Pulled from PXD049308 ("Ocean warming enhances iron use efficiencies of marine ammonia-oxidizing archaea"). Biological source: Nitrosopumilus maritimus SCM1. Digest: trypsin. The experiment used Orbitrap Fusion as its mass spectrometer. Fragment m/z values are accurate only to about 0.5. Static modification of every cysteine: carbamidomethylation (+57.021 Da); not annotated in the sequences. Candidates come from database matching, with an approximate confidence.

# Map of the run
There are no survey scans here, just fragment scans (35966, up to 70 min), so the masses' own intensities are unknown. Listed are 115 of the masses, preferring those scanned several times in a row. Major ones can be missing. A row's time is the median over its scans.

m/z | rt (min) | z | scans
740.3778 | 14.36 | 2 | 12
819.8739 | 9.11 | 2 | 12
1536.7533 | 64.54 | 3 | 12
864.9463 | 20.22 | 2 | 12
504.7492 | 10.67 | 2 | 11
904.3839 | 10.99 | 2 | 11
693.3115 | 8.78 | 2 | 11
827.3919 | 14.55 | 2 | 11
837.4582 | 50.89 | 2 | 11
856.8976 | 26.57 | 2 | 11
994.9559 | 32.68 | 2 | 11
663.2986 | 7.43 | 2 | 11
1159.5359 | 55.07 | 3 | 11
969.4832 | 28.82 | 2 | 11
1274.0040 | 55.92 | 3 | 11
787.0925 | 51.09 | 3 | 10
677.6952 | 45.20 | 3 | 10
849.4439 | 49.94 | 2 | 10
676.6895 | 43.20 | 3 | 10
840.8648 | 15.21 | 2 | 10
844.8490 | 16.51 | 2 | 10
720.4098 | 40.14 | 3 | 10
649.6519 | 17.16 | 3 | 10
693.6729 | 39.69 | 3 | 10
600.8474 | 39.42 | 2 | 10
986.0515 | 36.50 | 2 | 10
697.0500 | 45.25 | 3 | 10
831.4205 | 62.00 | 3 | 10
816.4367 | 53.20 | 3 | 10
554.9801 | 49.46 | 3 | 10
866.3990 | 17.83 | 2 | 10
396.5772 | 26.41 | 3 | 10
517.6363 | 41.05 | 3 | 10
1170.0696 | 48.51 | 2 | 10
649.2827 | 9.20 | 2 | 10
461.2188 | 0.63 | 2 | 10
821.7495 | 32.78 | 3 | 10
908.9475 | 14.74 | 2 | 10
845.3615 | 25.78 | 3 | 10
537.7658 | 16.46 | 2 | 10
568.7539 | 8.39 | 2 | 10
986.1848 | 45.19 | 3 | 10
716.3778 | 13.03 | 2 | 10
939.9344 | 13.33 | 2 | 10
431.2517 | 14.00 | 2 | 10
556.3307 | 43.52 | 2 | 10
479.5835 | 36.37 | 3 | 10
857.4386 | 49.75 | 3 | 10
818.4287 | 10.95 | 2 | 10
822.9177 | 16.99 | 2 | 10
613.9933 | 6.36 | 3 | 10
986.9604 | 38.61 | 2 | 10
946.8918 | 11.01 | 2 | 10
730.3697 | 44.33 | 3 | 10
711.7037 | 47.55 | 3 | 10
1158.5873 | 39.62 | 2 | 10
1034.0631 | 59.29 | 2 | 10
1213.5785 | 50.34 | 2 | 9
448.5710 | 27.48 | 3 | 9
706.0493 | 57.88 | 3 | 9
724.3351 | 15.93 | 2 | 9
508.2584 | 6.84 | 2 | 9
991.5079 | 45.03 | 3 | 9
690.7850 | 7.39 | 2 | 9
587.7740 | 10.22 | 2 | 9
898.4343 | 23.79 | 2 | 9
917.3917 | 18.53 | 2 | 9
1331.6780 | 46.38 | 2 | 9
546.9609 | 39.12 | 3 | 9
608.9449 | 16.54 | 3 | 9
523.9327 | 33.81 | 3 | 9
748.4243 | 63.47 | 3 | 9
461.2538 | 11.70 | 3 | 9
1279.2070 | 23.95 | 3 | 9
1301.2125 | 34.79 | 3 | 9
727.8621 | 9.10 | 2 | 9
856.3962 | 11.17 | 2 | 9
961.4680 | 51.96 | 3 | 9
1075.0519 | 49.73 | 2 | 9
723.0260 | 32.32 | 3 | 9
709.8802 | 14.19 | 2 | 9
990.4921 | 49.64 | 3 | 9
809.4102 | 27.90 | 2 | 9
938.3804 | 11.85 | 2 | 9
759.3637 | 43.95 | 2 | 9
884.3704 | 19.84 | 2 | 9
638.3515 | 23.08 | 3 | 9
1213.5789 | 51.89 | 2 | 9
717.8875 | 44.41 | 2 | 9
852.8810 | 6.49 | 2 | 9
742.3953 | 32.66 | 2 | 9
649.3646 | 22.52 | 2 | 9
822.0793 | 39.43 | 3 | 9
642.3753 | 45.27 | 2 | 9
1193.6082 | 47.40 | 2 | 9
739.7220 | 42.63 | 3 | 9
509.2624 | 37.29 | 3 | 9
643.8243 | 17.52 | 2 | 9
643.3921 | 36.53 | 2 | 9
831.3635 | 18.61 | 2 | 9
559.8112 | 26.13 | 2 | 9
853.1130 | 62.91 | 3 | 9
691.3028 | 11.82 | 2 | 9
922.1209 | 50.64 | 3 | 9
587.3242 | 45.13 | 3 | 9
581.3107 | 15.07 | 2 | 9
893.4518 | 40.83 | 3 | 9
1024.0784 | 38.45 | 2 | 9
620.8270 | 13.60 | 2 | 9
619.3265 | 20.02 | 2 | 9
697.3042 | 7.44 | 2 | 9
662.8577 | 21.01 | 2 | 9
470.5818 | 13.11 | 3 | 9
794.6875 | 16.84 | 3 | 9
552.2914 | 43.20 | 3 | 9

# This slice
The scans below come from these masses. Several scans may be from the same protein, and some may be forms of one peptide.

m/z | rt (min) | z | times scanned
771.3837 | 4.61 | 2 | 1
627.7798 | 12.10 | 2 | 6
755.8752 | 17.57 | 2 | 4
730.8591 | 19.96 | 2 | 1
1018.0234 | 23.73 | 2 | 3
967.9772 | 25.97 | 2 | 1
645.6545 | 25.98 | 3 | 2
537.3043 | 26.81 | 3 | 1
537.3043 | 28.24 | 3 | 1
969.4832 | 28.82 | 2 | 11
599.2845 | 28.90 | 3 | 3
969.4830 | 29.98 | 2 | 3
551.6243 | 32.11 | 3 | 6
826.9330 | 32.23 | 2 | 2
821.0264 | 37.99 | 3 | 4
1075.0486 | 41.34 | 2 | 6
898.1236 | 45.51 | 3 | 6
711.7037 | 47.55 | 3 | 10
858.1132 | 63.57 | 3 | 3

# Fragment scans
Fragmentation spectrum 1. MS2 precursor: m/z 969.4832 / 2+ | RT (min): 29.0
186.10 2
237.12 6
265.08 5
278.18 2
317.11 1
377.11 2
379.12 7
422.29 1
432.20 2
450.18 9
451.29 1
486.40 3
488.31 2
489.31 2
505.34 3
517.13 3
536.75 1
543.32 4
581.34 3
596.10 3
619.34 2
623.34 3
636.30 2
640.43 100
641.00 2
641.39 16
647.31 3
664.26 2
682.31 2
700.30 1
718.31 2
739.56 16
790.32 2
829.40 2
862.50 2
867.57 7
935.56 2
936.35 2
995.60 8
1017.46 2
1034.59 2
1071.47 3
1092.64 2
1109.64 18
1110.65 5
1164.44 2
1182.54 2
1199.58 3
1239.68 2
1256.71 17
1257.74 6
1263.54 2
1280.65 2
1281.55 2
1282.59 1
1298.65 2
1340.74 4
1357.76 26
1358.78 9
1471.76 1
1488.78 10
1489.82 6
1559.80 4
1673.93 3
Matches:
1. TYNAMTFNQQVPGPTLR [0.99]
From: Copper-containing nitrite reductase (Nmar_1667, A9A1P8)
Explained peaks: 237.12 (a_2), 265.08 (b_2), 379.12 (b_3), 432.20 (b_4-H2O), 450.18 (b_4), 451.29 (b_4 M+1), 486.40 (y_4), 489.31 (y_9-H2O 2+), 543.32 (y_5), 581.34 (b_5), 623.34 (y_6-NH3), 640.43 (y_6), 664.26 (b_6-H2O), 682.31 (b_6), 739.56 (y_7), 829.40 (b_7), 867.57 (y_8), 995.60 (y_9), 1071.47 (b_9), 1109.64 (y_10), 1110.65 (y_10 M+1), 1182.54 (b_10-NH3), 1199.58 (b_10), 1256.71 (y_11), 1257.74 (y_11 M+1), 1280.65 (b_11-H2O), 1298.65 (b_11), 1340.74 (y_12-NH3), 1357.76 (y_12), 1358.78 (y_12 M+1), 1488.78 (y_13), 1489.82 (y_13 M+1), 1559.80 (y_14), 1673.93 (y_15)

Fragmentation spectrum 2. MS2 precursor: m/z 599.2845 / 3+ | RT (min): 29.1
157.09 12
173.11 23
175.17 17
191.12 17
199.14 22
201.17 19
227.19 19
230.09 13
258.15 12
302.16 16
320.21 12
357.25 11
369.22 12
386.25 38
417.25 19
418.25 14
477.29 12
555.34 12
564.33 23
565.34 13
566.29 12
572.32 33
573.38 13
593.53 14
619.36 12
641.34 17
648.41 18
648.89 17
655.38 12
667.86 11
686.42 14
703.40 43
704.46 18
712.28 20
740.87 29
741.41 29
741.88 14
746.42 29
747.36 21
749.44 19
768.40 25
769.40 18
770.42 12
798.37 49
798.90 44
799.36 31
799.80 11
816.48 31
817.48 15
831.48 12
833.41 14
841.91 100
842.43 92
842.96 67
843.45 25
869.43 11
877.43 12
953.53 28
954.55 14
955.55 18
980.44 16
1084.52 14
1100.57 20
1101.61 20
Matches:
1. ISDGEGHFHIMWGPGR [0.99]
From: 4Fe-4S ferredoxin iron-sulfur binding domain protein (Nmar_0238, A9A306)
Explained peaks: 173.11 (a_2), 175.17 (y_1), 201.17 (b_2), 369.22 (y_4-NH3), 386.25 (y_4), 477.29 (y_8 2+), 555.34 (y_5-NH3), 572.32 (y_5), 573.38 (y_5 M+1), 593.53 (parent-H2O 3+), 619.36 (y_10 2+), 703.40 (y_6), 704.46 (y_6 M+1), 712.28 (y_12 2+), 740.87 (y_13 2+), 798.37 (y_14 2+), 816.48 (y_7), 817.48 (y_7 M+1), 841.91 (y_15 2+), 953.53 (y_8), 954.55 (y_8 M+1), 980.44 (b_9), 1100.57 (y_9)

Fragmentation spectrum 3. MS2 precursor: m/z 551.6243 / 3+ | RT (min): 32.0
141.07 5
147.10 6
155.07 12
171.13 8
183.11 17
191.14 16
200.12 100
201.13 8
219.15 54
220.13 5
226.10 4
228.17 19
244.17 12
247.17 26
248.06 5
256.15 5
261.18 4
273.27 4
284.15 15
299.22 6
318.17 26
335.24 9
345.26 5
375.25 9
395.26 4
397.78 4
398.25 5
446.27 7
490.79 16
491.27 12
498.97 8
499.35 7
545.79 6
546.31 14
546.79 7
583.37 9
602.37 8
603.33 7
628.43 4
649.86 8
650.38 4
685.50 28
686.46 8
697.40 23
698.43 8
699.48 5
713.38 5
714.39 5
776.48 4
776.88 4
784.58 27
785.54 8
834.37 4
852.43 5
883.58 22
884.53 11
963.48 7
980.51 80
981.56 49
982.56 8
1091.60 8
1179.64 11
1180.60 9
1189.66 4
Matches:
1. NIFVAQPWNGLEHK [0.99]
From: a variant or close relative of Copper-containing nitrite reductase (Nmar_1667, A9A1P8)
Explained peaks: 147.10 (y_1), 200.12 (a_2), 228.17 (b_2), 284.15 (y_2), 375.25 (b_3), 395.26 (y_3-H2O), 446.27 (a_4), 490.79 (y_8 2+), 583.37 (y_5), 685.50 (b_12 2+), 697.40 (y_6), 698.43 (y_6 M+1), 713.38 (y_12 2+), 883.58 (y_7), 884.53 (y_7 M+1), 963.48 (y_8-NH3), 980.51 (y_8), 981.56 (y_8 M+1), 1091.60 (y_9-NH3), 1179.64 (y_10), 1180.60 (y_10 M+1)

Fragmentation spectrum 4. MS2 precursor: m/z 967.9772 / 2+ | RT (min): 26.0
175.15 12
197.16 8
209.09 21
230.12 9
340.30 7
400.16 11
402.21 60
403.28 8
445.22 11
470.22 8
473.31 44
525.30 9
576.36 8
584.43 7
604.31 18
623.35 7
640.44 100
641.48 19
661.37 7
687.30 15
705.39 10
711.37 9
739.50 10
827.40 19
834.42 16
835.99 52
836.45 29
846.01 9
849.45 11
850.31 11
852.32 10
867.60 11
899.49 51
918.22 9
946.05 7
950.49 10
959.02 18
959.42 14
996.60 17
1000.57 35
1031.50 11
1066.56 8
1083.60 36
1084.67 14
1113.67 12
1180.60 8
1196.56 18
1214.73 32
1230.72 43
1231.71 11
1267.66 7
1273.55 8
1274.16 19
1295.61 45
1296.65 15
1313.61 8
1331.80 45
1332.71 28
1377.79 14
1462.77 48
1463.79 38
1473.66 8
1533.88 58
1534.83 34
Matches:
1. TYHAMTFSEQVPGPTLR [0.99]
From: a variant or close relative of Copper-containing nitrite reductase (Nmar_1667, A9A1P8)
Explained peaks: 175.15 (y_1), 402.21 (b_3), 403.28 (b_3 M+1), 445.22 (a_4), 470.22 (b_8 2+), 473.31 (b_4), 525.30 (y_5-H2O), 576.36 (a_5), 604.31 (b_5), 623.35 (y_6-NH3), 640.44 (y_6), 641.48 (y_6 M+1), 687.30 (b_6-H2O), 705.39 (b_6), 739.50 (y_7), 834.42 (b_7-H2O), 835.99 (y_15 2+), 849.45 (y_8-H2O), 852.32 (b_7), 867.60 (y_8), 959.02 (parent-H2O 2+), 996.60 (y_9), 1066.56 (y_10-NH3), 1083.60 (y_10), 1084.67 (y_10 M+1), 1196.56 (b_10), 1230.72 (y_11), 1231.71 (y_11 M+1), 1267.66 (a_11), 1295.61 (b_11), 1296.65 (b_11 M+1), 1331.80 (y_12), 1332.71 (y_12 M+1), 1462.77 (y_13), 1463.79 (y_13 M+1), 1533.88 (y_14), 1534.83 (y_14 M+1)

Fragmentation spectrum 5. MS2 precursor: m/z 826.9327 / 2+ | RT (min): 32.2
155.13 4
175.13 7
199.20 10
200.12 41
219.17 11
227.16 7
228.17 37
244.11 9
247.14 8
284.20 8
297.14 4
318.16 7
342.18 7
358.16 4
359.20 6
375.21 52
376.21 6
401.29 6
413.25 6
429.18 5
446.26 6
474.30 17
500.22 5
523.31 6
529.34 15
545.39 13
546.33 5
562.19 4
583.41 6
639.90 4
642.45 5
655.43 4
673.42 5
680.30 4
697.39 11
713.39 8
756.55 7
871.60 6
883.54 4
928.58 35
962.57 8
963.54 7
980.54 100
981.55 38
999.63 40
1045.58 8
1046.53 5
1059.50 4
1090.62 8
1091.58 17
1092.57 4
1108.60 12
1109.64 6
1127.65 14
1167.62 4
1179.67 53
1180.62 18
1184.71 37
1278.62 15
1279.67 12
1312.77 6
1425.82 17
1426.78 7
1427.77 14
The same neutral mass as scan 3, at another charge and at about the same time. The peaks in common include scan 3's b_3, y_2, y_5, y_6, y_7, y_8, y_10 and y_12 2+.
Matches:
1. NIFVAQPWNGLEHK [0.99]
From: a variant or close relative of Copper-containing nitrite reductase (Nmar_1667, A9A1P8)
Explained peaks: 200.12 (a_2), 228.17 (b_2), 284.20 (y_2), 358.16 (b_3-NH3), 375.21 (b_3), 376.21 (b_3 M+1), 413.25 (y_3), 446.26 (a_4), 474.30 (b_4), 545.39 (b_5), 546.33 (b_5 M+1), 583.41 (y_5), 639.90 (y_11 2+), 655.43 (b_6-H2O), 673.42 (b_6), 680.30 (y_6-NH3), 697.39 (y_6), 713.39 (y_12 2+), 883.54 (y_7), 928.58 (a_8), 962.57 (y_8-H2O), 980.54 (y_8), 981.55 (y_8 M+1), 1090.62 (y_9-H2O), 1091.58 (y_9-NH3), 1092.57 (y_9-NH3 M+1), 1108.60 (y_9), 1127.65 (b_10), 1179.67 (y_10), 1180.62 (y_10 M+1), 1278.62 (y_11), 1279.67 (y_11 M+1), 1425.82 (y_12), 1426.78 (y_12 M+1)

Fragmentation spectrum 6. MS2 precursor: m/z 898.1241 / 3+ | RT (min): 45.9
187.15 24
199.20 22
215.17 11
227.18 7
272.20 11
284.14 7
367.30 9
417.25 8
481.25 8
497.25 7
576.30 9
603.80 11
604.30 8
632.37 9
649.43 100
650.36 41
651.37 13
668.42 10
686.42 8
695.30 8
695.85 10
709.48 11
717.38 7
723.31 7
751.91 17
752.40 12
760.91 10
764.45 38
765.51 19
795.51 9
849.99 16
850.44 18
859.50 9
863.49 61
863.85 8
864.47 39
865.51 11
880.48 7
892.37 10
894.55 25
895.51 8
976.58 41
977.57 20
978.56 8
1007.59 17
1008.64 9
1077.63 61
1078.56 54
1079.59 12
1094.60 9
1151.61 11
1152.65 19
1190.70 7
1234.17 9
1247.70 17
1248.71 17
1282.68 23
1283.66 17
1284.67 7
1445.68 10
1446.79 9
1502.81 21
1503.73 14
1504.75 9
Matches:
1. LIGMDQHVLSGMYGITIVDPANGYK [0.99]
From: a variant or close relative of Copper-containing nitrite reductase (Nmar_1667, A9A1P8)
Explained peaks: 199.20 (a_2), 227.18 (b_2), 284.14 (b_3), 367.30 (y_3), 481.25 (y_4), 576.30 (b_11 2+), 632.37 (y_6-NH3), 649.43 (y_6), 650.36 (y_6 M+1), 723.31 (b_13 2+), 751.91 (b_14 2+), 764.45 (y_7), 765.51 (y_7 M+1), 795.51 (b_7), 849.99 (b_16-H2O 2+), 863.49 (y_8), 892.37 (parent-H2O 3+), 894.55 (b_8), 895.51 (b_8 M+1), 976.58 (y_9), 977.57 (y_9 M+1), 1007.59 (b_9), 1008.64 (b_9 M+1), 1077.63 (y_10), 1094.60 (b_10), 1151.61 (b_11), 1190.70 (y_11), 1247.70 (y_12), 1282.68 (b_12), 1283.66 (b_12 M+1), 1445.68 (b_13), 1446.79 (b_13 M+1), 1502.81 (b_14), 1503.73 (b_14 M+1)

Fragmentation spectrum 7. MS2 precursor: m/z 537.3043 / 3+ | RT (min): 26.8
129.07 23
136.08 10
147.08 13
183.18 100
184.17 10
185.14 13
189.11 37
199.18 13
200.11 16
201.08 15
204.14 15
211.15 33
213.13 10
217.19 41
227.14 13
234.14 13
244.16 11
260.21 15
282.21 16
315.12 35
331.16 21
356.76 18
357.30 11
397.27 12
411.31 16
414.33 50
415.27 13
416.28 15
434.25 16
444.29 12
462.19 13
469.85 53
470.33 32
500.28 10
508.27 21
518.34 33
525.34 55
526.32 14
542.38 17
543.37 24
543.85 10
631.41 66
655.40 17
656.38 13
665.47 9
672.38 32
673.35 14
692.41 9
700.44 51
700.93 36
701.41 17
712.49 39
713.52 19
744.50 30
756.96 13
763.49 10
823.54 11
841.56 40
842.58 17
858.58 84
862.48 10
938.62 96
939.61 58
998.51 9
Matches:
1. PIAENFPEGLKPLGK [0.99]
From: 4Fe-4S ferredoxin iron-sulfur binding domain protein (Nmar_0238, A9A306)
Explained peaks: 147.08 (y_1), 183.18 (a_2), 204.14 (y_2), 211.15 (b_2), 282.21 (b_3), 356.76 (y_7 2+), 397.27 (y_4-NH3), 411.31 (b_4), 414.33 (y_4), 415.27 (y_4 M+1), 469.85 (y_9 2+), 508.27 (b_5-NH3), 525.34 (b_5), 526.32 (b_5 M+1), 542.38 (y_5), 543.37 (y_10 2+), 655.40 (y_6 or b_6-NH3), 672.38 (b_6), 673.35 (b_6 M+1), 700.44 (y_13 2+), 712.49 (y_7), 713.52 (y_7 M+1), 756.96 (y_14 2+), 823.54 (y_8-H2O), 841.56 (y_8), 842.58 (y_8 M+1), 938.62 (y_9), 939.61 (y_9 M+1)

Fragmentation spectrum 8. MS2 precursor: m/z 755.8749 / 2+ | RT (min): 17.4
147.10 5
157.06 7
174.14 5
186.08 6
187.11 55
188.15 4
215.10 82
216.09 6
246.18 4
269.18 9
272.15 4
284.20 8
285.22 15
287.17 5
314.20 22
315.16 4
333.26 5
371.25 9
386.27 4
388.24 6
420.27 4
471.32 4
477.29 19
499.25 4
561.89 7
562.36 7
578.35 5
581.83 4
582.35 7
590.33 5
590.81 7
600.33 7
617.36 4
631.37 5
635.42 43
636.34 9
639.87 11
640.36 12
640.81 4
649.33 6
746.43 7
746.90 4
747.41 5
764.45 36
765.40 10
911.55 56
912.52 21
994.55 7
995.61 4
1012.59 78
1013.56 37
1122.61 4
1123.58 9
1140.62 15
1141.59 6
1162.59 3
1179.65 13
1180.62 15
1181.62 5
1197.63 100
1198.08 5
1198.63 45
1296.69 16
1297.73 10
Matches:
1. DVVGQTFEGTGSSVK [0.99]
From: 4Fe-4S ferredoxin iron-sulfur binding domain protein (Nmar_0238, A9A306)
Explained peaks: 147.10 (y_1), 187.11 (a_2), 215.10 (b_2), 246.18 (y_2), 314.20 (b_3), 333.26 (y_3), 371.25 (b_4), 420.27 (y_4), 471.32 (a_5), 477.29 (y_5), 499.25 (b_5), 578.35 (y_6), 582.35 (b_6-H2O), 600.33 (b_6), 617.36 (y_7-H2O), 635.42 (y_7), 636.34 (y_7 M+1), 639.87 (y_13-H2O 2+), 746.43 (y_8-H2O), 746.90 (parent-H2O 2+), 764.45 (y_8), 765.40 (y_8 M+1), 911.55 (y_9), 912.52 (y_9 M+1), 994.55 (y_10-H2O), 1012.59 (y_10), 1013.56 (y_10 M+1), 1122.61 (y_11-H2O), 1123.58 (y_11-NH3), 1140.62 (y_11), 1141.59 (y_11 M+1), 1179.65 (y_12-H2O), 1180.62 (y_12-NH3), 1181.62 (y_12-NH3 M+1), 1197.63 (y_12), 1296.69 (y_13), 1297.73 (y_13 M+1)

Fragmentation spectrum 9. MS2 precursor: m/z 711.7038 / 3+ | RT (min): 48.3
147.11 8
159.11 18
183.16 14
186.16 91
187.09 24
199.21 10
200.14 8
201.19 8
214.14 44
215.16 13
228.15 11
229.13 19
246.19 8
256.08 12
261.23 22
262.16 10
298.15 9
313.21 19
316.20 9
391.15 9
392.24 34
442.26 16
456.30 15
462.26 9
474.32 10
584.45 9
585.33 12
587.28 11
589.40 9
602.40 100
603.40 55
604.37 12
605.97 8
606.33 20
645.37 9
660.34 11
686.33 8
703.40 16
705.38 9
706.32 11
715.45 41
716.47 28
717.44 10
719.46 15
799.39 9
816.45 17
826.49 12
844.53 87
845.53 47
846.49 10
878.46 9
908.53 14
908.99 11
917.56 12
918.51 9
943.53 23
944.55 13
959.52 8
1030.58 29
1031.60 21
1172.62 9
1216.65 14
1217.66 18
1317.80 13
Matches:
1. NVVEFNLTGESVELPIMGGK [0.99]
From: Copper-containing nitrite reductase (Nmar_1667, A9A1P8)
Explained peaks: 147.11 (y_1), 186.16 (a_2 or y_2-H2O), 214.14 (b_2), 261.23 (y_3), 313.21 (b_3), 392.24 (y_4), 442.26 (b_4), 585.33 (y_6-NH3), 589.40 (b_5), 602.40 (y_6), 645.37 (b_12 2+), 686.33 (b_6-NH3), 703.40 (b_6), 715.45 (y_7), 799.39 (b_7-NH3), 816.45 (b_7), 826.49 (y_8-H2O), 844.53 (y_8), 845.53 (y_8 M+1), 917.56 (b_8), 943.53 (y_9), 944.55 (y_9 M+1), 1030.58 (y_10), 1031.60 (y_10 M+1), 1172.62 (b_11-H2O), 1216.65 (y_12), 1317.80 (y_13)

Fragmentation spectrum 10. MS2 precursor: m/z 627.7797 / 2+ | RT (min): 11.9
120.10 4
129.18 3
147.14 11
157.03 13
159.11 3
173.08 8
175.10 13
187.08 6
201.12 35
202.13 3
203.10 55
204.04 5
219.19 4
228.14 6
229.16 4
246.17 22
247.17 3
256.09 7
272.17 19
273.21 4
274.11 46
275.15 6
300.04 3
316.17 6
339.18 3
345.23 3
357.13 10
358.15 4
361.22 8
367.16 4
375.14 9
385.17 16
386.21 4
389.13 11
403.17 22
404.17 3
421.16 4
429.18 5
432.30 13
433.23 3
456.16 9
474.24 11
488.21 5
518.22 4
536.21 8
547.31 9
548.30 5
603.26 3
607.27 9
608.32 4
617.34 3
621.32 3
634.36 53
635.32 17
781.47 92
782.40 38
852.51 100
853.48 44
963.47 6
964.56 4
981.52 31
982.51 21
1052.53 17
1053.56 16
Matches:
1. SDAEAFSDADVK [0.99]
From: 4Fe-4S ferredoxin iron-sulfur binding domain protein (Nmar_0238, A9A306)
Explained peaks: 120.10 (F immonium), 129.18 (y_1-H2O), 147.14 (y_1), 175.10 (a_2), 203.10 (b_2), 228.14 (y_2-H2O), 246.17 (a_3 or y_2), 256.09 (b_3-H2O), 274.11 (b_3), 361.22 (y_3), 375.14 (a_4), 385.17 (b_4-H2O), 386.21 (b_4-H2O M+1), 403.17 (b_4), 404.17 (b_4 M+1), 432.30 (y_4), 433.23 (y_4 M+1), 456.16 (b_5-H2O), 474.24 (b_5), 547.31 (y_5), 603.26 (b_6-H2O), 617.34 (y_6-NH3), 621.32 (b_6), 634.36 (y_6), 635.32 (y_6 M+1), 781.47 (y_7), 782.40 (y_7 M+1), 852.51 (y_8), 853.48 (y_8 M+1), 963.47 (y_9-H2O), 981.52 (y_9), 982.51 (y_9 M+1), 1052.53 (y_10)

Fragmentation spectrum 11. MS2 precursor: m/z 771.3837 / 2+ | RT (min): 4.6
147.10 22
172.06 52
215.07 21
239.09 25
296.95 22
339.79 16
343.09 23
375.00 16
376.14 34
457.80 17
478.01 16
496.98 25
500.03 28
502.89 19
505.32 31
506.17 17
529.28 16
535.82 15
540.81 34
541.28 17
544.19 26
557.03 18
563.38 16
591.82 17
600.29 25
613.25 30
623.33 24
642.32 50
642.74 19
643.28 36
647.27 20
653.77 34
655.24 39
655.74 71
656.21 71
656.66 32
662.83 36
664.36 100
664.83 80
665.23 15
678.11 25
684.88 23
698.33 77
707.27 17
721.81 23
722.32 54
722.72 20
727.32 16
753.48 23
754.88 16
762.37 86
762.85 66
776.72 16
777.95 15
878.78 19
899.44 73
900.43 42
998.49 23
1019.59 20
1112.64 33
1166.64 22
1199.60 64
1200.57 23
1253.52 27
Matches:
1. VDQSNVEKHESAAK [0.99]
From: 4Fe-4S ferredoxin iron-sulfur binding domain protein (Nmar_0238, A9A306)
Explained peaks: 147.10 (y_1), 215.07 (b_2), 343.09 (b_3), 376.14 (y_4), 500.03 (y_9 2+), 505.32 (y_5), 544.19 (b_5), 557.03 (y_10 2+), 600.29 (y_11 2+), 642.32 (y_6), 662.83 (b_12 2+), 664.36 (y_12 2+), 698.33 (b_13 2+), 722.32 (y_13 2+), 762.37 (parent-H2O 2+), 899.44 (y_8), 998.49 (y_9), 1112.64 (y_10), 1166.64 (b_10), 1199.60 (y_11), 1200.57 (y_11 M+1), 1253.52 (b_11)

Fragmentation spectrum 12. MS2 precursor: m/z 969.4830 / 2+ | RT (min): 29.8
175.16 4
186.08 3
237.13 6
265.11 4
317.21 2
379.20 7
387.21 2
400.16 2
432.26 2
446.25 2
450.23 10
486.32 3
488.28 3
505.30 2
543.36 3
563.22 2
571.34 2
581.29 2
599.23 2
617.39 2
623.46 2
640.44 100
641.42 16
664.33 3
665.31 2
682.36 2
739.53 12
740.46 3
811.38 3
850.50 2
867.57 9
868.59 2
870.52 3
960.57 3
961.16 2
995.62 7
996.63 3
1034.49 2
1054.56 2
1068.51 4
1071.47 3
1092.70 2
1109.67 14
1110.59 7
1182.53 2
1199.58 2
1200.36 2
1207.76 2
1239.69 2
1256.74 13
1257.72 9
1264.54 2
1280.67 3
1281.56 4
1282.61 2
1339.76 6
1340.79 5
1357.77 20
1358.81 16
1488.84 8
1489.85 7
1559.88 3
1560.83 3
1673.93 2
The same precursor as scan 1. The peaks in common include that scan's y_8, y_9, y_10, y_11, y_12, y_13, y_14 and y_15.
Matches:
1. TYNAMTFNQQVPGPTLR [0.99]
From: Copper-containing nitrite reductase (Nmar_1667, A9A1P8)
Explained peaks: 175.16 (y_1), 237.13 (a_2), 265.11 (b_2), 379.20 (b_3), 432.26 (b_4-H2O), 450.23 (b_4), 486.32 (y_4), 543.36 (y_5), 581.29 (b_5), 623.46 (y_6-NH3), 640.44 (y_6), 641.42 (y_6 M+1), 664.33 (b_6-H2O), 682.36 (b_6), 739.53 (y_7), 740.46 (y_7 M+1), 811.38 (b_7-H2O), 850.50 (y_8-NH3), 867.57 (y_8), 868.59 (y_8 M+1), 960.57 (parent-H2O 2+), 995.62 (y_9), 996.63 (y_9 M+1), 1071.47 (b_9), 1109.67 (y_10), 1110.59 (y_10 M+1), 1182.53 (b_10-NH3), 1199.58 (b_10), 1239.69 (y_11-NH3), 1256.74 (y_11), 1257.72 (y_11 M+1), 1280.67 (b_11-H2O), 1281.56 (b_11-NH3), 1282.61 (b_11-NH3 M+1), 1339.76 (y_12-H2O), 1357.77 (y_12), 1358.81 (y_12 M+1), 1488.84 (y_13), 1489.85 (y_13 M+1), 1559.88 (y_14), 1560.83 (y_14 M+1), 1673.93 (y_15)

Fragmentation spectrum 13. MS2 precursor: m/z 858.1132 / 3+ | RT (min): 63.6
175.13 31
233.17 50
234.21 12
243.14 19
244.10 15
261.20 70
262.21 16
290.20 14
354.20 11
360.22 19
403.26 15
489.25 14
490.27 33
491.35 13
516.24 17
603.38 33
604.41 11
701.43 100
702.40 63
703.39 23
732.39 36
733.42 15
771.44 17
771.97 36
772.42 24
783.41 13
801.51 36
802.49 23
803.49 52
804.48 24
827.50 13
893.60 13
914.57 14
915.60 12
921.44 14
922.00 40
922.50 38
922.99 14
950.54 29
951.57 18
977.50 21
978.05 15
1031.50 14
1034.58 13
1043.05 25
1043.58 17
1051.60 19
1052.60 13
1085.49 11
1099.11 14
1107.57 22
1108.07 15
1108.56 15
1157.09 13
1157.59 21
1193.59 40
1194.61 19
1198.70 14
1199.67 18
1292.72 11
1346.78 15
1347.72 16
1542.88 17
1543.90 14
Matches:
1. LFVENQGNEPVFFHIVGEILDR [0.99]
From: a variant or close relative of Copper-containing nitrite reductase (Nmar_1667, A9A1P8)
Explained peaks: 175.13 (y_1), 233.17 (a_2), 243.14 (b_2-H2O), 261.20 (b_2), 290.20 (y_2), 360.22 (b_3), 403.26 (y_3), 489.25 (b_4), 516.24 (y_4), 603.38 (b_5), 604.41 (b_5 M+1), 702.40 (y_6), 703.39 (y_6 M+1), 771.44 (y_13 2+ or b_7-NH3), 783.41 (y_7-H2O), 801.51 (y_7), 802.49 (y_7 M+1), 914.57 (y_8), 921.44 (y_16 2+), 1031.50 (b_9), 1034.58 (y_9-NH3), 1051.60 (y_9), 1052.60 (y_9 M+1), 1085.49 (b_19 2+), 1157.09 (y_20 2+), 1198.70 (y_10), 1199.67 (b_21 2+)

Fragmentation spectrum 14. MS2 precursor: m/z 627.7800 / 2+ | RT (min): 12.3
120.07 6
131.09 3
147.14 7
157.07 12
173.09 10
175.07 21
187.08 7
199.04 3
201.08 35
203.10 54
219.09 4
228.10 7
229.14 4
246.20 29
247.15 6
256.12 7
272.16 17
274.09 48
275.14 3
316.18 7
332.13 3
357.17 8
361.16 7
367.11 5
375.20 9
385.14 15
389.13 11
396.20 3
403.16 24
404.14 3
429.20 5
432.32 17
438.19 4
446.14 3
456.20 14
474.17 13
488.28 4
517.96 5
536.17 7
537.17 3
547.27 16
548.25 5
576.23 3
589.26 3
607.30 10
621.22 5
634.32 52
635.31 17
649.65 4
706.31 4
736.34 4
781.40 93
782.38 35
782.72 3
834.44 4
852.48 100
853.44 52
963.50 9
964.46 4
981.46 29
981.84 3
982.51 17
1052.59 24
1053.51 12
Same precursor as scan 10 and at about the same time. Shared peaks include scan 10's y_3, y_4, y_5, y_6, y_7, y_8, y_9 and y_10.
Matches:
1. SDAEAFSDADVK [0.99]
From: 4Fe-4S ferredoxin iron-sulfur binding domain protein (Nmar_0238, A9A306)
Explained peaks: 120.07 (F immonium), 147.14 (y_1), 175.07 (a_2), 203.10 (b_2), 228.10 (y_2-H2O), 246.20 (y_2), 256.12 (b_3-H2O), 274.09 (b_3), 361.16 (y_3), 375.20 (a_4), 385.14 (b_4-H2O), 403.16 (b_4), 404.14 (b_4 M+1), 432.32 (y_4), 446.14 (a_5), 456.20 (b_5-H2O), 474.17 (b_5), 547.27 (y_5), 548.25 (y_5 M+1), 621.22 (b_6), 634.32 (y_6), 635.31 (y_6 M+1), 781.40 (y_7), 782.38 (y_7 M+1), 834.44 (y_8-H2O), 852.48 (y_8), 853.44 (y_8 M+1), 963.50 (y_9-H2O), 981.46 (y_9), 1052.59 (y_10), 1053.51 (y_10 M+1)

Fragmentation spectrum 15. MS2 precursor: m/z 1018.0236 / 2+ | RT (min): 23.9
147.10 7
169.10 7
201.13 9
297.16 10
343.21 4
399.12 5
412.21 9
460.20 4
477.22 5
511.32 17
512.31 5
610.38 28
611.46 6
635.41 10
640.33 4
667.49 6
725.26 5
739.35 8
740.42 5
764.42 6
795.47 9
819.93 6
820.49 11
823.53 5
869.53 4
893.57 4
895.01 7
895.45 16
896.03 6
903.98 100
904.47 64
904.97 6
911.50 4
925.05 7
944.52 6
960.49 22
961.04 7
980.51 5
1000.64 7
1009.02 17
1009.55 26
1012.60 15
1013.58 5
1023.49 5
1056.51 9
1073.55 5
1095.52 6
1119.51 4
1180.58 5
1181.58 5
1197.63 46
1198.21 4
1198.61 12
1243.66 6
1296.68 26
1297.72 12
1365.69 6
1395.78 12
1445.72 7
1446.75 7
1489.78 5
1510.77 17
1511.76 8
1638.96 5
Compared with scan 8, this peptide measures about 524.30 Da heavier. Shared peaks include scan 8's y_1, y_5, y_7, y_8, y_9, y_10, y_12 and y_13. Shifted by that mass: that scan's b_2 to 739.35 (b_7 here), b_4 to 895.45 (b_9 here), b_5 to 1023.49 (b_10 here).
Matches:
1. DIPAKDVVGQTFEGTGSSVK [0.99]
From: 4Fe-4S ferredoxin iron-sulfur binding domain protein (Nmar_0238, A9A306)
Explained peaks: 147.10 (y_1), 201.13 (a_2), 460.20 (y_5-NH3), 477.22 (y_5), 635.41 (y_7), 640.33 (b_6), 739.35 (b_7), 740.42 (b_7 M+1), 764.42 (y_8), 819.93 (y_16 2+), 820.49 (b_8-H2O), 893.57 (y_9-H2O), 895.01 (y_18-H2O 2+), 895.45 (b_9), 903.98 (y_18 2+), 911.50 (y_9), 960.49 (y_19 2+), 1009.02 (parent-H2O 2+), 1012.60 (y_10), 1013.58 (y_10 M+1), 1023.49 (b_10), 1180.58 (y_12-NH3), 1197.63 (y_12), 1243.66 (a_12), 1296.68 (y_13), 1297.72 (y_13 M+1), 1395.78 (y_14), 1510.77 (y_15), 1511.76 (y_15 M+1), 1638.96 (y_16)

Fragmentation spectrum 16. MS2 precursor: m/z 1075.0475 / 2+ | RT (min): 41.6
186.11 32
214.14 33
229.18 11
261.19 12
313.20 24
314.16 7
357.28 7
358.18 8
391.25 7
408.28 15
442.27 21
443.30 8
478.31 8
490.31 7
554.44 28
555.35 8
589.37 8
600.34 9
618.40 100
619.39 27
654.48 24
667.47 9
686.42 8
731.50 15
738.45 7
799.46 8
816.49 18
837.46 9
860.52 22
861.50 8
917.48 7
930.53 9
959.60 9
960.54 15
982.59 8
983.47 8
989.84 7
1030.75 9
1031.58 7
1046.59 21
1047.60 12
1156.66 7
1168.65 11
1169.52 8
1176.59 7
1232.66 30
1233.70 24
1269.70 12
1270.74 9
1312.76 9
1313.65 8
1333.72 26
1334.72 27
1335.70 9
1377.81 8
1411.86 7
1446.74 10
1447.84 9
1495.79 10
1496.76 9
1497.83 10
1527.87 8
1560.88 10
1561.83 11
Against scan 9, the neutral mass is about 15.99 Da heavier. The peaks in common include that scan's b_2, b_3, b_4, b_5, b_7, b_8 and y_3. Shifted by that mass: scan 9's y_4 to 408.28, y_6 to 618.40, y_7 to 731.50, y_8 to 860.52, y_9 to 959.60.
Matches:
1. NVVEFNLTGESVELPIM(ox)GGK [0.99]
From: Copper-containing nitrite reductase (Nmar_1667, A9A1P8)
Explained peaks: 186.11 (a_2), 214.14 (b_2), 261.19 (y_3), 313.20 (b_3), 391.25 (y_4-NH3), 408.28 (y_4), 442.27 (b_4), 443.30 (b_4 M+1), 589.37 (b_5), 600.34 (y_6-H2O), 618.40 (y_6), 619.39 (y_6 M+1), 667.47 (y_13 2+), 686.42 (b_6-NH3), 731.50 (y_7), 799.46 (b_7-NH3), 816.49 (b_7), 860.52 (y_8), 861.50 (y_8 M+1), 917.48 (b_8), 959.60 (y_9), 1046.59 (y_10), 1047.60 (y_10 M+1), 1232.66 (y_12), 1233.70 (y_12 M+1), 1333.72 (y_13), 1334.72 (y_13 M+1), 1446.74 (y_14), 1447.84 (y_14 M+1), 1560.88 (y_15), 1561.83 (y_15 M+1)

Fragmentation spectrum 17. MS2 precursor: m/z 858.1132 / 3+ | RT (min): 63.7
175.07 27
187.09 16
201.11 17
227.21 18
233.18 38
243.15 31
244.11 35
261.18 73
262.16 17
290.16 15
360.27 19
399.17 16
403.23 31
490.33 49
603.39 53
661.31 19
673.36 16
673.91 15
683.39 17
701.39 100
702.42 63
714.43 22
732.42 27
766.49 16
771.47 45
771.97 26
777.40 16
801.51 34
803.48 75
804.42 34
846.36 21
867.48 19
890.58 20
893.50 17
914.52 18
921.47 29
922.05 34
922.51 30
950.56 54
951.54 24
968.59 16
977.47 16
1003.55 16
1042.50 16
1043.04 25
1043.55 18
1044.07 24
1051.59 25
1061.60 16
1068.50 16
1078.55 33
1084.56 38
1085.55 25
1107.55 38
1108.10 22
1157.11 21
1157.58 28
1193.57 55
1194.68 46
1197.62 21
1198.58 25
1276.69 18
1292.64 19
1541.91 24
The same precursor as scan 13 and at about the same time. The peaks in common include scan 13's y_2, y_3, y_6, y_7, y_8, y_9, y_10 and y_16 2+.
Matches:
1. LFVENQGNEPVFFHIVGEILDR [0.99]
From: a variant or close relative of Copper-containing nitrite reductase (Nmar_1667, A9A1P8)
Explained peaks: 175.07 (y_1), 233.18 (a_2), 243.15 (b_2-H2O), 261.18 (b_2), 290.16 (y_2), 360.27 (b_3), 403.23 (y_3), 603.39 (b_5), 673.36 (y_11 2+), 702.42 (y_6), 771.47 (y_13 2+), 801.51 (y_7), 914.52 (y_8), 921.47 (y_16 2+), 1003.55 (a_9), 1042.50 (y_18 2+), 1051.59 (y_9), 1107.55 (y_19 2+), 1198.58 (y_10), 1541.91 (y_13)

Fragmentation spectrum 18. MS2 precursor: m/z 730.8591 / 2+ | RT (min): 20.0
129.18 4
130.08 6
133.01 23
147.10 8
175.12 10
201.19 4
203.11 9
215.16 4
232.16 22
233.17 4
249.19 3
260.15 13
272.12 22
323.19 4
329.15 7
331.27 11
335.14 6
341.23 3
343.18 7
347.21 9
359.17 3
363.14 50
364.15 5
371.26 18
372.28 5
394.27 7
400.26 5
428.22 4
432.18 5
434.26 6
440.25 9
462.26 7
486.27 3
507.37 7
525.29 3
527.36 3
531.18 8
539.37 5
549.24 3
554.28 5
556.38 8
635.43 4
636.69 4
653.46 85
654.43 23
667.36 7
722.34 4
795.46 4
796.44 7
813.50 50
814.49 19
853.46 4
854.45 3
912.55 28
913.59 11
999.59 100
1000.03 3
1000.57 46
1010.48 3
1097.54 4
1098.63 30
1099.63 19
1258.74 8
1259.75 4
Matches:
1. MACVSVCPPQAIK [0.99]
From: 4Fe-4S ferredoxin iron-sulfur binding domain protein (Nmar_0238, A9A306)
Explained peaks: 129.18 (y_1-H2O), 130.08 (y_1-NH3), 147.10 (y_1), 175.12 (a_2), 203.11 (b_2), 260.15 (y_2), 331.27 (y_3), 335.14 (a_3), 363.14 (b_3), 364.15 (b_3 M+1), 434.26 (a_4), 462.26 (b_4), 531.18 (b_5-H2O), 539.37 (y_5-NH3), 549.24 (b_5), 556.38 (y_5), 635.43 (y_6-H2O), 653.46 (y_6), 654.43 (y_6 M+1), 795.46 (y_7-H2O), 796.44 (y_7-NH3), 813.50 (y_7), 814.49 (y_7 M+1), 912.55 (y_8), 913.59 (y_8 M+1), 999.59 (y_9), 1098.63 (y_10), 1099.63 (y_10 M+1), 1258.74 (y_11), 1259.75 (y_11 M+1)

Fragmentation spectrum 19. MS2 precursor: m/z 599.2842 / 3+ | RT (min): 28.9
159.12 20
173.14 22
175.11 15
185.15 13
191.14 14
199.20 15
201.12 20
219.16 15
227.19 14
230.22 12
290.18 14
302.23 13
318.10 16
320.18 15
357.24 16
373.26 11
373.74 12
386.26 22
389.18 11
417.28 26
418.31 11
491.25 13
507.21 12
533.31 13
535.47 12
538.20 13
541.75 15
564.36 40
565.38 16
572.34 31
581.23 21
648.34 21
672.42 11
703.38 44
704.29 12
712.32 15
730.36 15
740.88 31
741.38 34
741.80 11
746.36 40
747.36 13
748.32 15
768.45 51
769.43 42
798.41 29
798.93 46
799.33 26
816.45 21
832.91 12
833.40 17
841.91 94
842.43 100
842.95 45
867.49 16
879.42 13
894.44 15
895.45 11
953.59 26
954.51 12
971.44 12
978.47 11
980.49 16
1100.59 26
Same precursor as scan 2 and at about the same time. Recurring here: scan 2's y_5, y_6, y_7, y_8, y_9, y_12 2+, y_13 2+ and y_15 2+.
Matches:
1. ISDGEGHFHIMWGPGR [0.99]
From: 4Fe-4S ferredoxin iron-sulfur binding domain protein (Nmar_0238, A9A306)
Explained peaks: 159.12 (W immonium), 173.14 (a_2), 175.11 (y_1), 201.12 (b_2), 373.26 (b_4), 386.26 (y_4), 572.34 (y_5), 703.38 (y_6), 704.29 (y_6 M+1), 712.32 (y_12 2+), 740.88 (y_13 2+), 798.41 (y_14 2+ or y_7-H2O), 816.45 (y_7), 841.91 (y_15 2+), 953.59 (y_8), 954.51 (y_8 M+1), 980.49 (b_9), 1100.59 (y_9)

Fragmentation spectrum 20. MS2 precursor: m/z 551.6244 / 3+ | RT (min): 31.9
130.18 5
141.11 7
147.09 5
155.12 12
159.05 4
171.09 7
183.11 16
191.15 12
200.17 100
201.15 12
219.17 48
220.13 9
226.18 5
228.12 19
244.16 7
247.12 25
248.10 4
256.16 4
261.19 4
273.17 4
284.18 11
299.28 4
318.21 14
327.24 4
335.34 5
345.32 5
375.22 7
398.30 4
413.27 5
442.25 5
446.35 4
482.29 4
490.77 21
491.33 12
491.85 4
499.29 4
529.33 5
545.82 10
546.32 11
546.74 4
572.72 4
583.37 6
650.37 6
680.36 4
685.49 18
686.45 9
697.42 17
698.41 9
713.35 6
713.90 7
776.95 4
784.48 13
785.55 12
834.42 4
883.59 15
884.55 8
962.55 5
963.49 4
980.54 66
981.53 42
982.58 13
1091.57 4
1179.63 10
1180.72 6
Same precursor as scan 3 and at about the same time. Recurring here: that scan's y_2, y_5, y_6, y_7, y_8, y_8 2+, y_10 and y_12 2+.
Matches:
1. NIFVAQPWNGLEHK [0.99]
From: a variant or close relative of Copper-containing nitrite reductase (Nmar_1667, A9A1P8)
Explained peaks: 130.18 (y_1-NH3), 147.09 (y_1), 159.05 (W immonium), 200.17 (a_2), 228.12 (b_2), 284.18 (y_2), 375.22 (b_3), 413.27 (y_3), 442.25 (y_7 2+), 446.35 (a_4), 490.77 (y_8 2+), 583.37 (y_5), 680.36 (y_6-NH3), 685.49 (b_12 2+), 697.42 (y_6), 698.41 (y_6 M+1), 713.35 (y_12 2+), 883.59 (y_7), 884.55 (y_7 M+1), 962.55 (y_8-H2O), 980.54 (y_8), 981.53 (y_8 M+1), 1091.57 (y_9-NH3), 1179.63 (y_10), 1180.72 (y_10 M+1)

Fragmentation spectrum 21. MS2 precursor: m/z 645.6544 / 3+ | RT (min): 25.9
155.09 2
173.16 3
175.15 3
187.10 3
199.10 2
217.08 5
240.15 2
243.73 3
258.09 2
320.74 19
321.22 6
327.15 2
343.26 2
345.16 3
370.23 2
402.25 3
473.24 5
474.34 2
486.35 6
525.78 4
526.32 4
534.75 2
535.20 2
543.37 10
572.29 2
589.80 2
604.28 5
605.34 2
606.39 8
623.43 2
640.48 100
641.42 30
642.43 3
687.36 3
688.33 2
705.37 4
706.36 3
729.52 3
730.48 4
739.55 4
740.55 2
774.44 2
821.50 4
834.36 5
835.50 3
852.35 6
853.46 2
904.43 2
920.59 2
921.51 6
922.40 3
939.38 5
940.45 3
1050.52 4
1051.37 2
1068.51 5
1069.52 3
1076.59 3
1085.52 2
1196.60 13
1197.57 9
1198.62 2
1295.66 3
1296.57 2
The same neutral mass as scan 4, in a different charge state and at about the same time. The peaks in common include scan 4's b_5, b_6, b_7, b_10, b_11, y_1, y_6 and y_7.
Matches:
1. TYHAMTFSEQVPGPTLR [0.99]
From: a variant or close relative of Copper-containing nitrite reductase (Nmar_1667, A9A1P8)
Explained peaks: 175.15 (y_1), 243.73 (y_4 2+), 320.74 (y_6 2+), 402.25 (b_3), 473.24 (b_4), 474.34 (b_4 M+1), 486.35 (y_4), 525.78 (b_9-H2O 2+), 534.75 (b_9 2+), 543.37 (y_5), 589.80 (b_10-H2O 2+), 604.28 (b_5), 605.34 (b_5 M+1), 623.43 (y_6-NH3), 640.48 (y_6), 641.42 (y_6 M+1), 687.36 (b_6-H2O), 705.37 (b_6), 739.55 (y_7), 740.55 (y_7 M+1), 834.36 (b_7-H2O), 835.50 (b_7-H2O M+1), 852.35 (b_7), 853.46 (b_7 M+1), 921.51 (b_8-H2O), 922.40 (b_8-H2O M+1), 939.38 (b_8), 940.45 (b_8 M+1), 1050.52 (b_9-H2O), 1051.37 (b_9-H2O M+1), 1068.51 (b_9), 1069.52 (b_9 M+1), 1196.60 (b_10), 1197.57 (b_10 M+1), 1295.66 (b_11), 1296.57 (b_11 M+1)

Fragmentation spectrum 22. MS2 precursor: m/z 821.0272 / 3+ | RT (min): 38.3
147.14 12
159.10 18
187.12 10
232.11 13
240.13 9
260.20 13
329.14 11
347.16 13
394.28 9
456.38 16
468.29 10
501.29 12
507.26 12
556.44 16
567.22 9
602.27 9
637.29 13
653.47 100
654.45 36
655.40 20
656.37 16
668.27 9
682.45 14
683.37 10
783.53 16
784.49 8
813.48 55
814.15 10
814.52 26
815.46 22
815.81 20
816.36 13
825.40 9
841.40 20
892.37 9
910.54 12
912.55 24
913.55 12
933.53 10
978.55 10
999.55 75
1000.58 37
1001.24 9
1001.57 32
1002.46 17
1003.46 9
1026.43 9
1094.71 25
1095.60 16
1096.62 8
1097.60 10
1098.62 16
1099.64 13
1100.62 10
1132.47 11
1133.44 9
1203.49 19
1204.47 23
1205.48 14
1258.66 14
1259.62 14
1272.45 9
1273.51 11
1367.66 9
Against scan 18, the neutral mass is about 1000.36 Da heavier. Shared peaks include that scan's y_2, y_5, y_6, y_7, y_8, y_9, y_10 and y_11. Shifted by that mass: that scan's b_2 to 1203.49 (b_9 here).
Matches:
1. EHDCIWCMACVSVCPPQAIK [0.99]
From: 4Fe-4S ferredoxin iron-sulfur binding domain protein (Nmar_0238, A9A306)
Explained peaks: 147.14 (y_1), 159.10 (W immonium), 260.20 (y_2), 501.29 (b_7 2+), 556.44 (y_5), 602.27 (b_9 2+), 637.29 (b_5-H2O), 653.47 (y_6), 654.45 (y_6 M+1), 682.45 (b_10 2+), 813.48 (y_7), 841.40 (b_6), 912.55 (y_8), 913.55 (y_8 M+1), 999.55 (y_9), 1000.58 (y_9 M+1), 1098.62 (y_10), 1099.64 (y_10 M+1), 1132.47 (b_8), 1133.44 (b_8 M+1), 1203.49 (b_9), 1258.66 (y_11)

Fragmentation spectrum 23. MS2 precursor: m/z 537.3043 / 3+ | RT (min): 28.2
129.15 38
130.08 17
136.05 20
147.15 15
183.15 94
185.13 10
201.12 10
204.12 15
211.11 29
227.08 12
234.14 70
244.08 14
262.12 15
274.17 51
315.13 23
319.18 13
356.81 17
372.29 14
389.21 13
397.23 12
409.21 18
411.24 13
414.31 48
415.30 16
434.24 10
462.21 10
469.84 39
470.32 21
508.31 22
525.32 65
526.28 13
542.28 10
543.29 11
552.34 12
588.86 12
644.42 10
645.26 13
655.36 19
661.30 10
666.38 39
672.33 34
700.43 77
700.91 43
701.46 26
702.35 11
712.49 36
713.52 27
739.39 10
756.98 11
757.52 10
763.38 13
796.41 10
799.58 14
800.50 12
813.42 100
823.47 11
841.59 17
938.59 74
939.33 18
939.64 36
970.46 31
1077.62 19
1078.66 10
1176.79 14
Same precursor as scan 7. The peaks in common include scan 7's y_7, y_7 2+, y_8, y_9, y_9 2+, y_10 2+, y_13 2+ and y_14 2+.
Matches:
1. PIAENFPEGLKPLGK [0.99]
From: 4Fe-4S ferredoxin iron-sulfur binding domain protein (Nmar_0238, A9A306)
Explained peaks: 129.15 (y_1-H2O), 147.15 (y_1), 183.15 (a_2), 204.12 (y_2), 211.11 (b_2), 356.81 (y_7 2+), 397.23 (y_4-NH3), 411.24 (b_4), 414.31 (y_4), 415.30 (y_4 M+1), 469.84 (y_9 2+), 525.32 (b_5), 526.28 (b_5 M+1), 542.28 (y_5), 543.29 (y_10 2+), 655.36 (b_6-NH3 or y_6), 672.33 (b_6), 700.43 (y_13 2+), 712.49 (y_7), 756.98 (y_14 2+), 841.59 (y_8), 938.59 (y_9)

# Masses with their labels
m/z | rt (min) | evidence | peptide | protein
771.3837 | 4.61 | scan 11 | VDQSNVEKHESAAK | 4Fe-4S ferredoxin iron-sulfur binding domain protein (A9A306)
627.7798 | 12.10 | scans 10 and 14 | SDAEAFSDADVK | 4Fe-4S ferredoxin iron-sulfur binding domain protein (A9A306)
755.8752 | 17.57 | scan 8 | DVVGQTFEGTGSSVK | 4Fe-4S ferredoxin iron-sulfur binding domain protein (A9A306)
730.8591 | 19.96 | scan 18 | MACVSVCPPQAIK | 4Fe-4S ferredoxin iron-sulfur binding domain protein (A9A306)
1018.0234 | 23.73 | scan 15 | DIPAKDVVGQTFEGTGSSVK | 4Fe-4S ferredoxin iron-sulfur binding domain protein (A9A306)
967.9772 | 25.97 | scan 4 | TYHAMTFSEQVPGPTLR | a variant or close relative of Copper-containing nitrite reductase (A9A1P8)
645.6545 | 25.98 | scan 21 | TYHAMTFSEQVPGPTLR | a variant or close relative of Copper-containing nitrite reductase (A9A1P8)
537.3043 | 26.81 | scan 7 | PIAENFPEGLKPLGK | 4Fe-4S ferredoxin iron-sulfur binding domain protein (A9A306)
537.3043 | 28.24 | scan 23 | PIAENFPEGLKPLGK | 4Fe-4S ferredoxin iron-sulfur binding domain protein (A9A306)
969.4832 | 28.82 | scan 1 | TYNAMTFNQQVPGPTLR | Copper-containing nitrite reductase (A9A1P8)
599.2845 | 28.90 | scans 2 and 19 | ISDGEGHFHIMWGPGR | 4Fe-4S ferredoxin iron-sulfur binding domain protein (A9A306)
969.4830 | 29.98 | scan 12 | TYNAMTFNQQVPGPTLR | Copper-containing nitrite reductase (A9A1P8)
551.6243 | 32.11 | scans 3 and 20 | NIFVAQPWNGLEHK | a variant or close relative of Copper-containing nitrite reductase (A9A1P8)
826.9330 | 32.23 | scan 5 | NIFVAQPWNGLEHK | a variant or close relative of Copper-containing nitrite reductase (A9A1P8)
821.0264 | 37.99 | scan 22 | EHDCIWCMACVSVCPPQAIK | 4Fe-4S ferredoxin iron-sulfur binding domain protein (A9A306)
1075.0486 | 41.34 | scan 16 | NVVEFNLTGESVELPIM(ox)GGK | Copper-containing nitrite reductase (A9A1P8)
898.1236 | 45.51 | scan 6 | LIGMDQHVLSGMYGITIVDPANGYK | a variant or close relative of Copper-containing nitrite reductase (A9A1P8)
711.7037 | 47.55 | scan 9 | NVVEFNLTGESVELPIMGGK | Copper-containing nitrite reductase (A9A1P8)
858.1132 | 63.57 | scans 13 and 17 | LFVENQGNEPVFFHIVGEILDR | a variant or close relative of Copper-containing nitrite reductase (A9A1P8)

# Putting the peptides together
- Scans 1, 3, 4, 5, 6, 9, 12, 13, 16, 17, 20 and 21: 6 peptides of Copper-containing nitrite reductase (Nmar_1667, A9A1P8) or of its close relatives.
- Scans 2, 7, 8, 10, 11, 14, 15, 18, 19, 22 and 23: 8 peptides of 4Fe-4S ferredoxin iron-sulfur binding domain protein (Nmar_0238, A9A306). These scans cover residues 2-44, 94-113 and 128-161 of its 163 residues.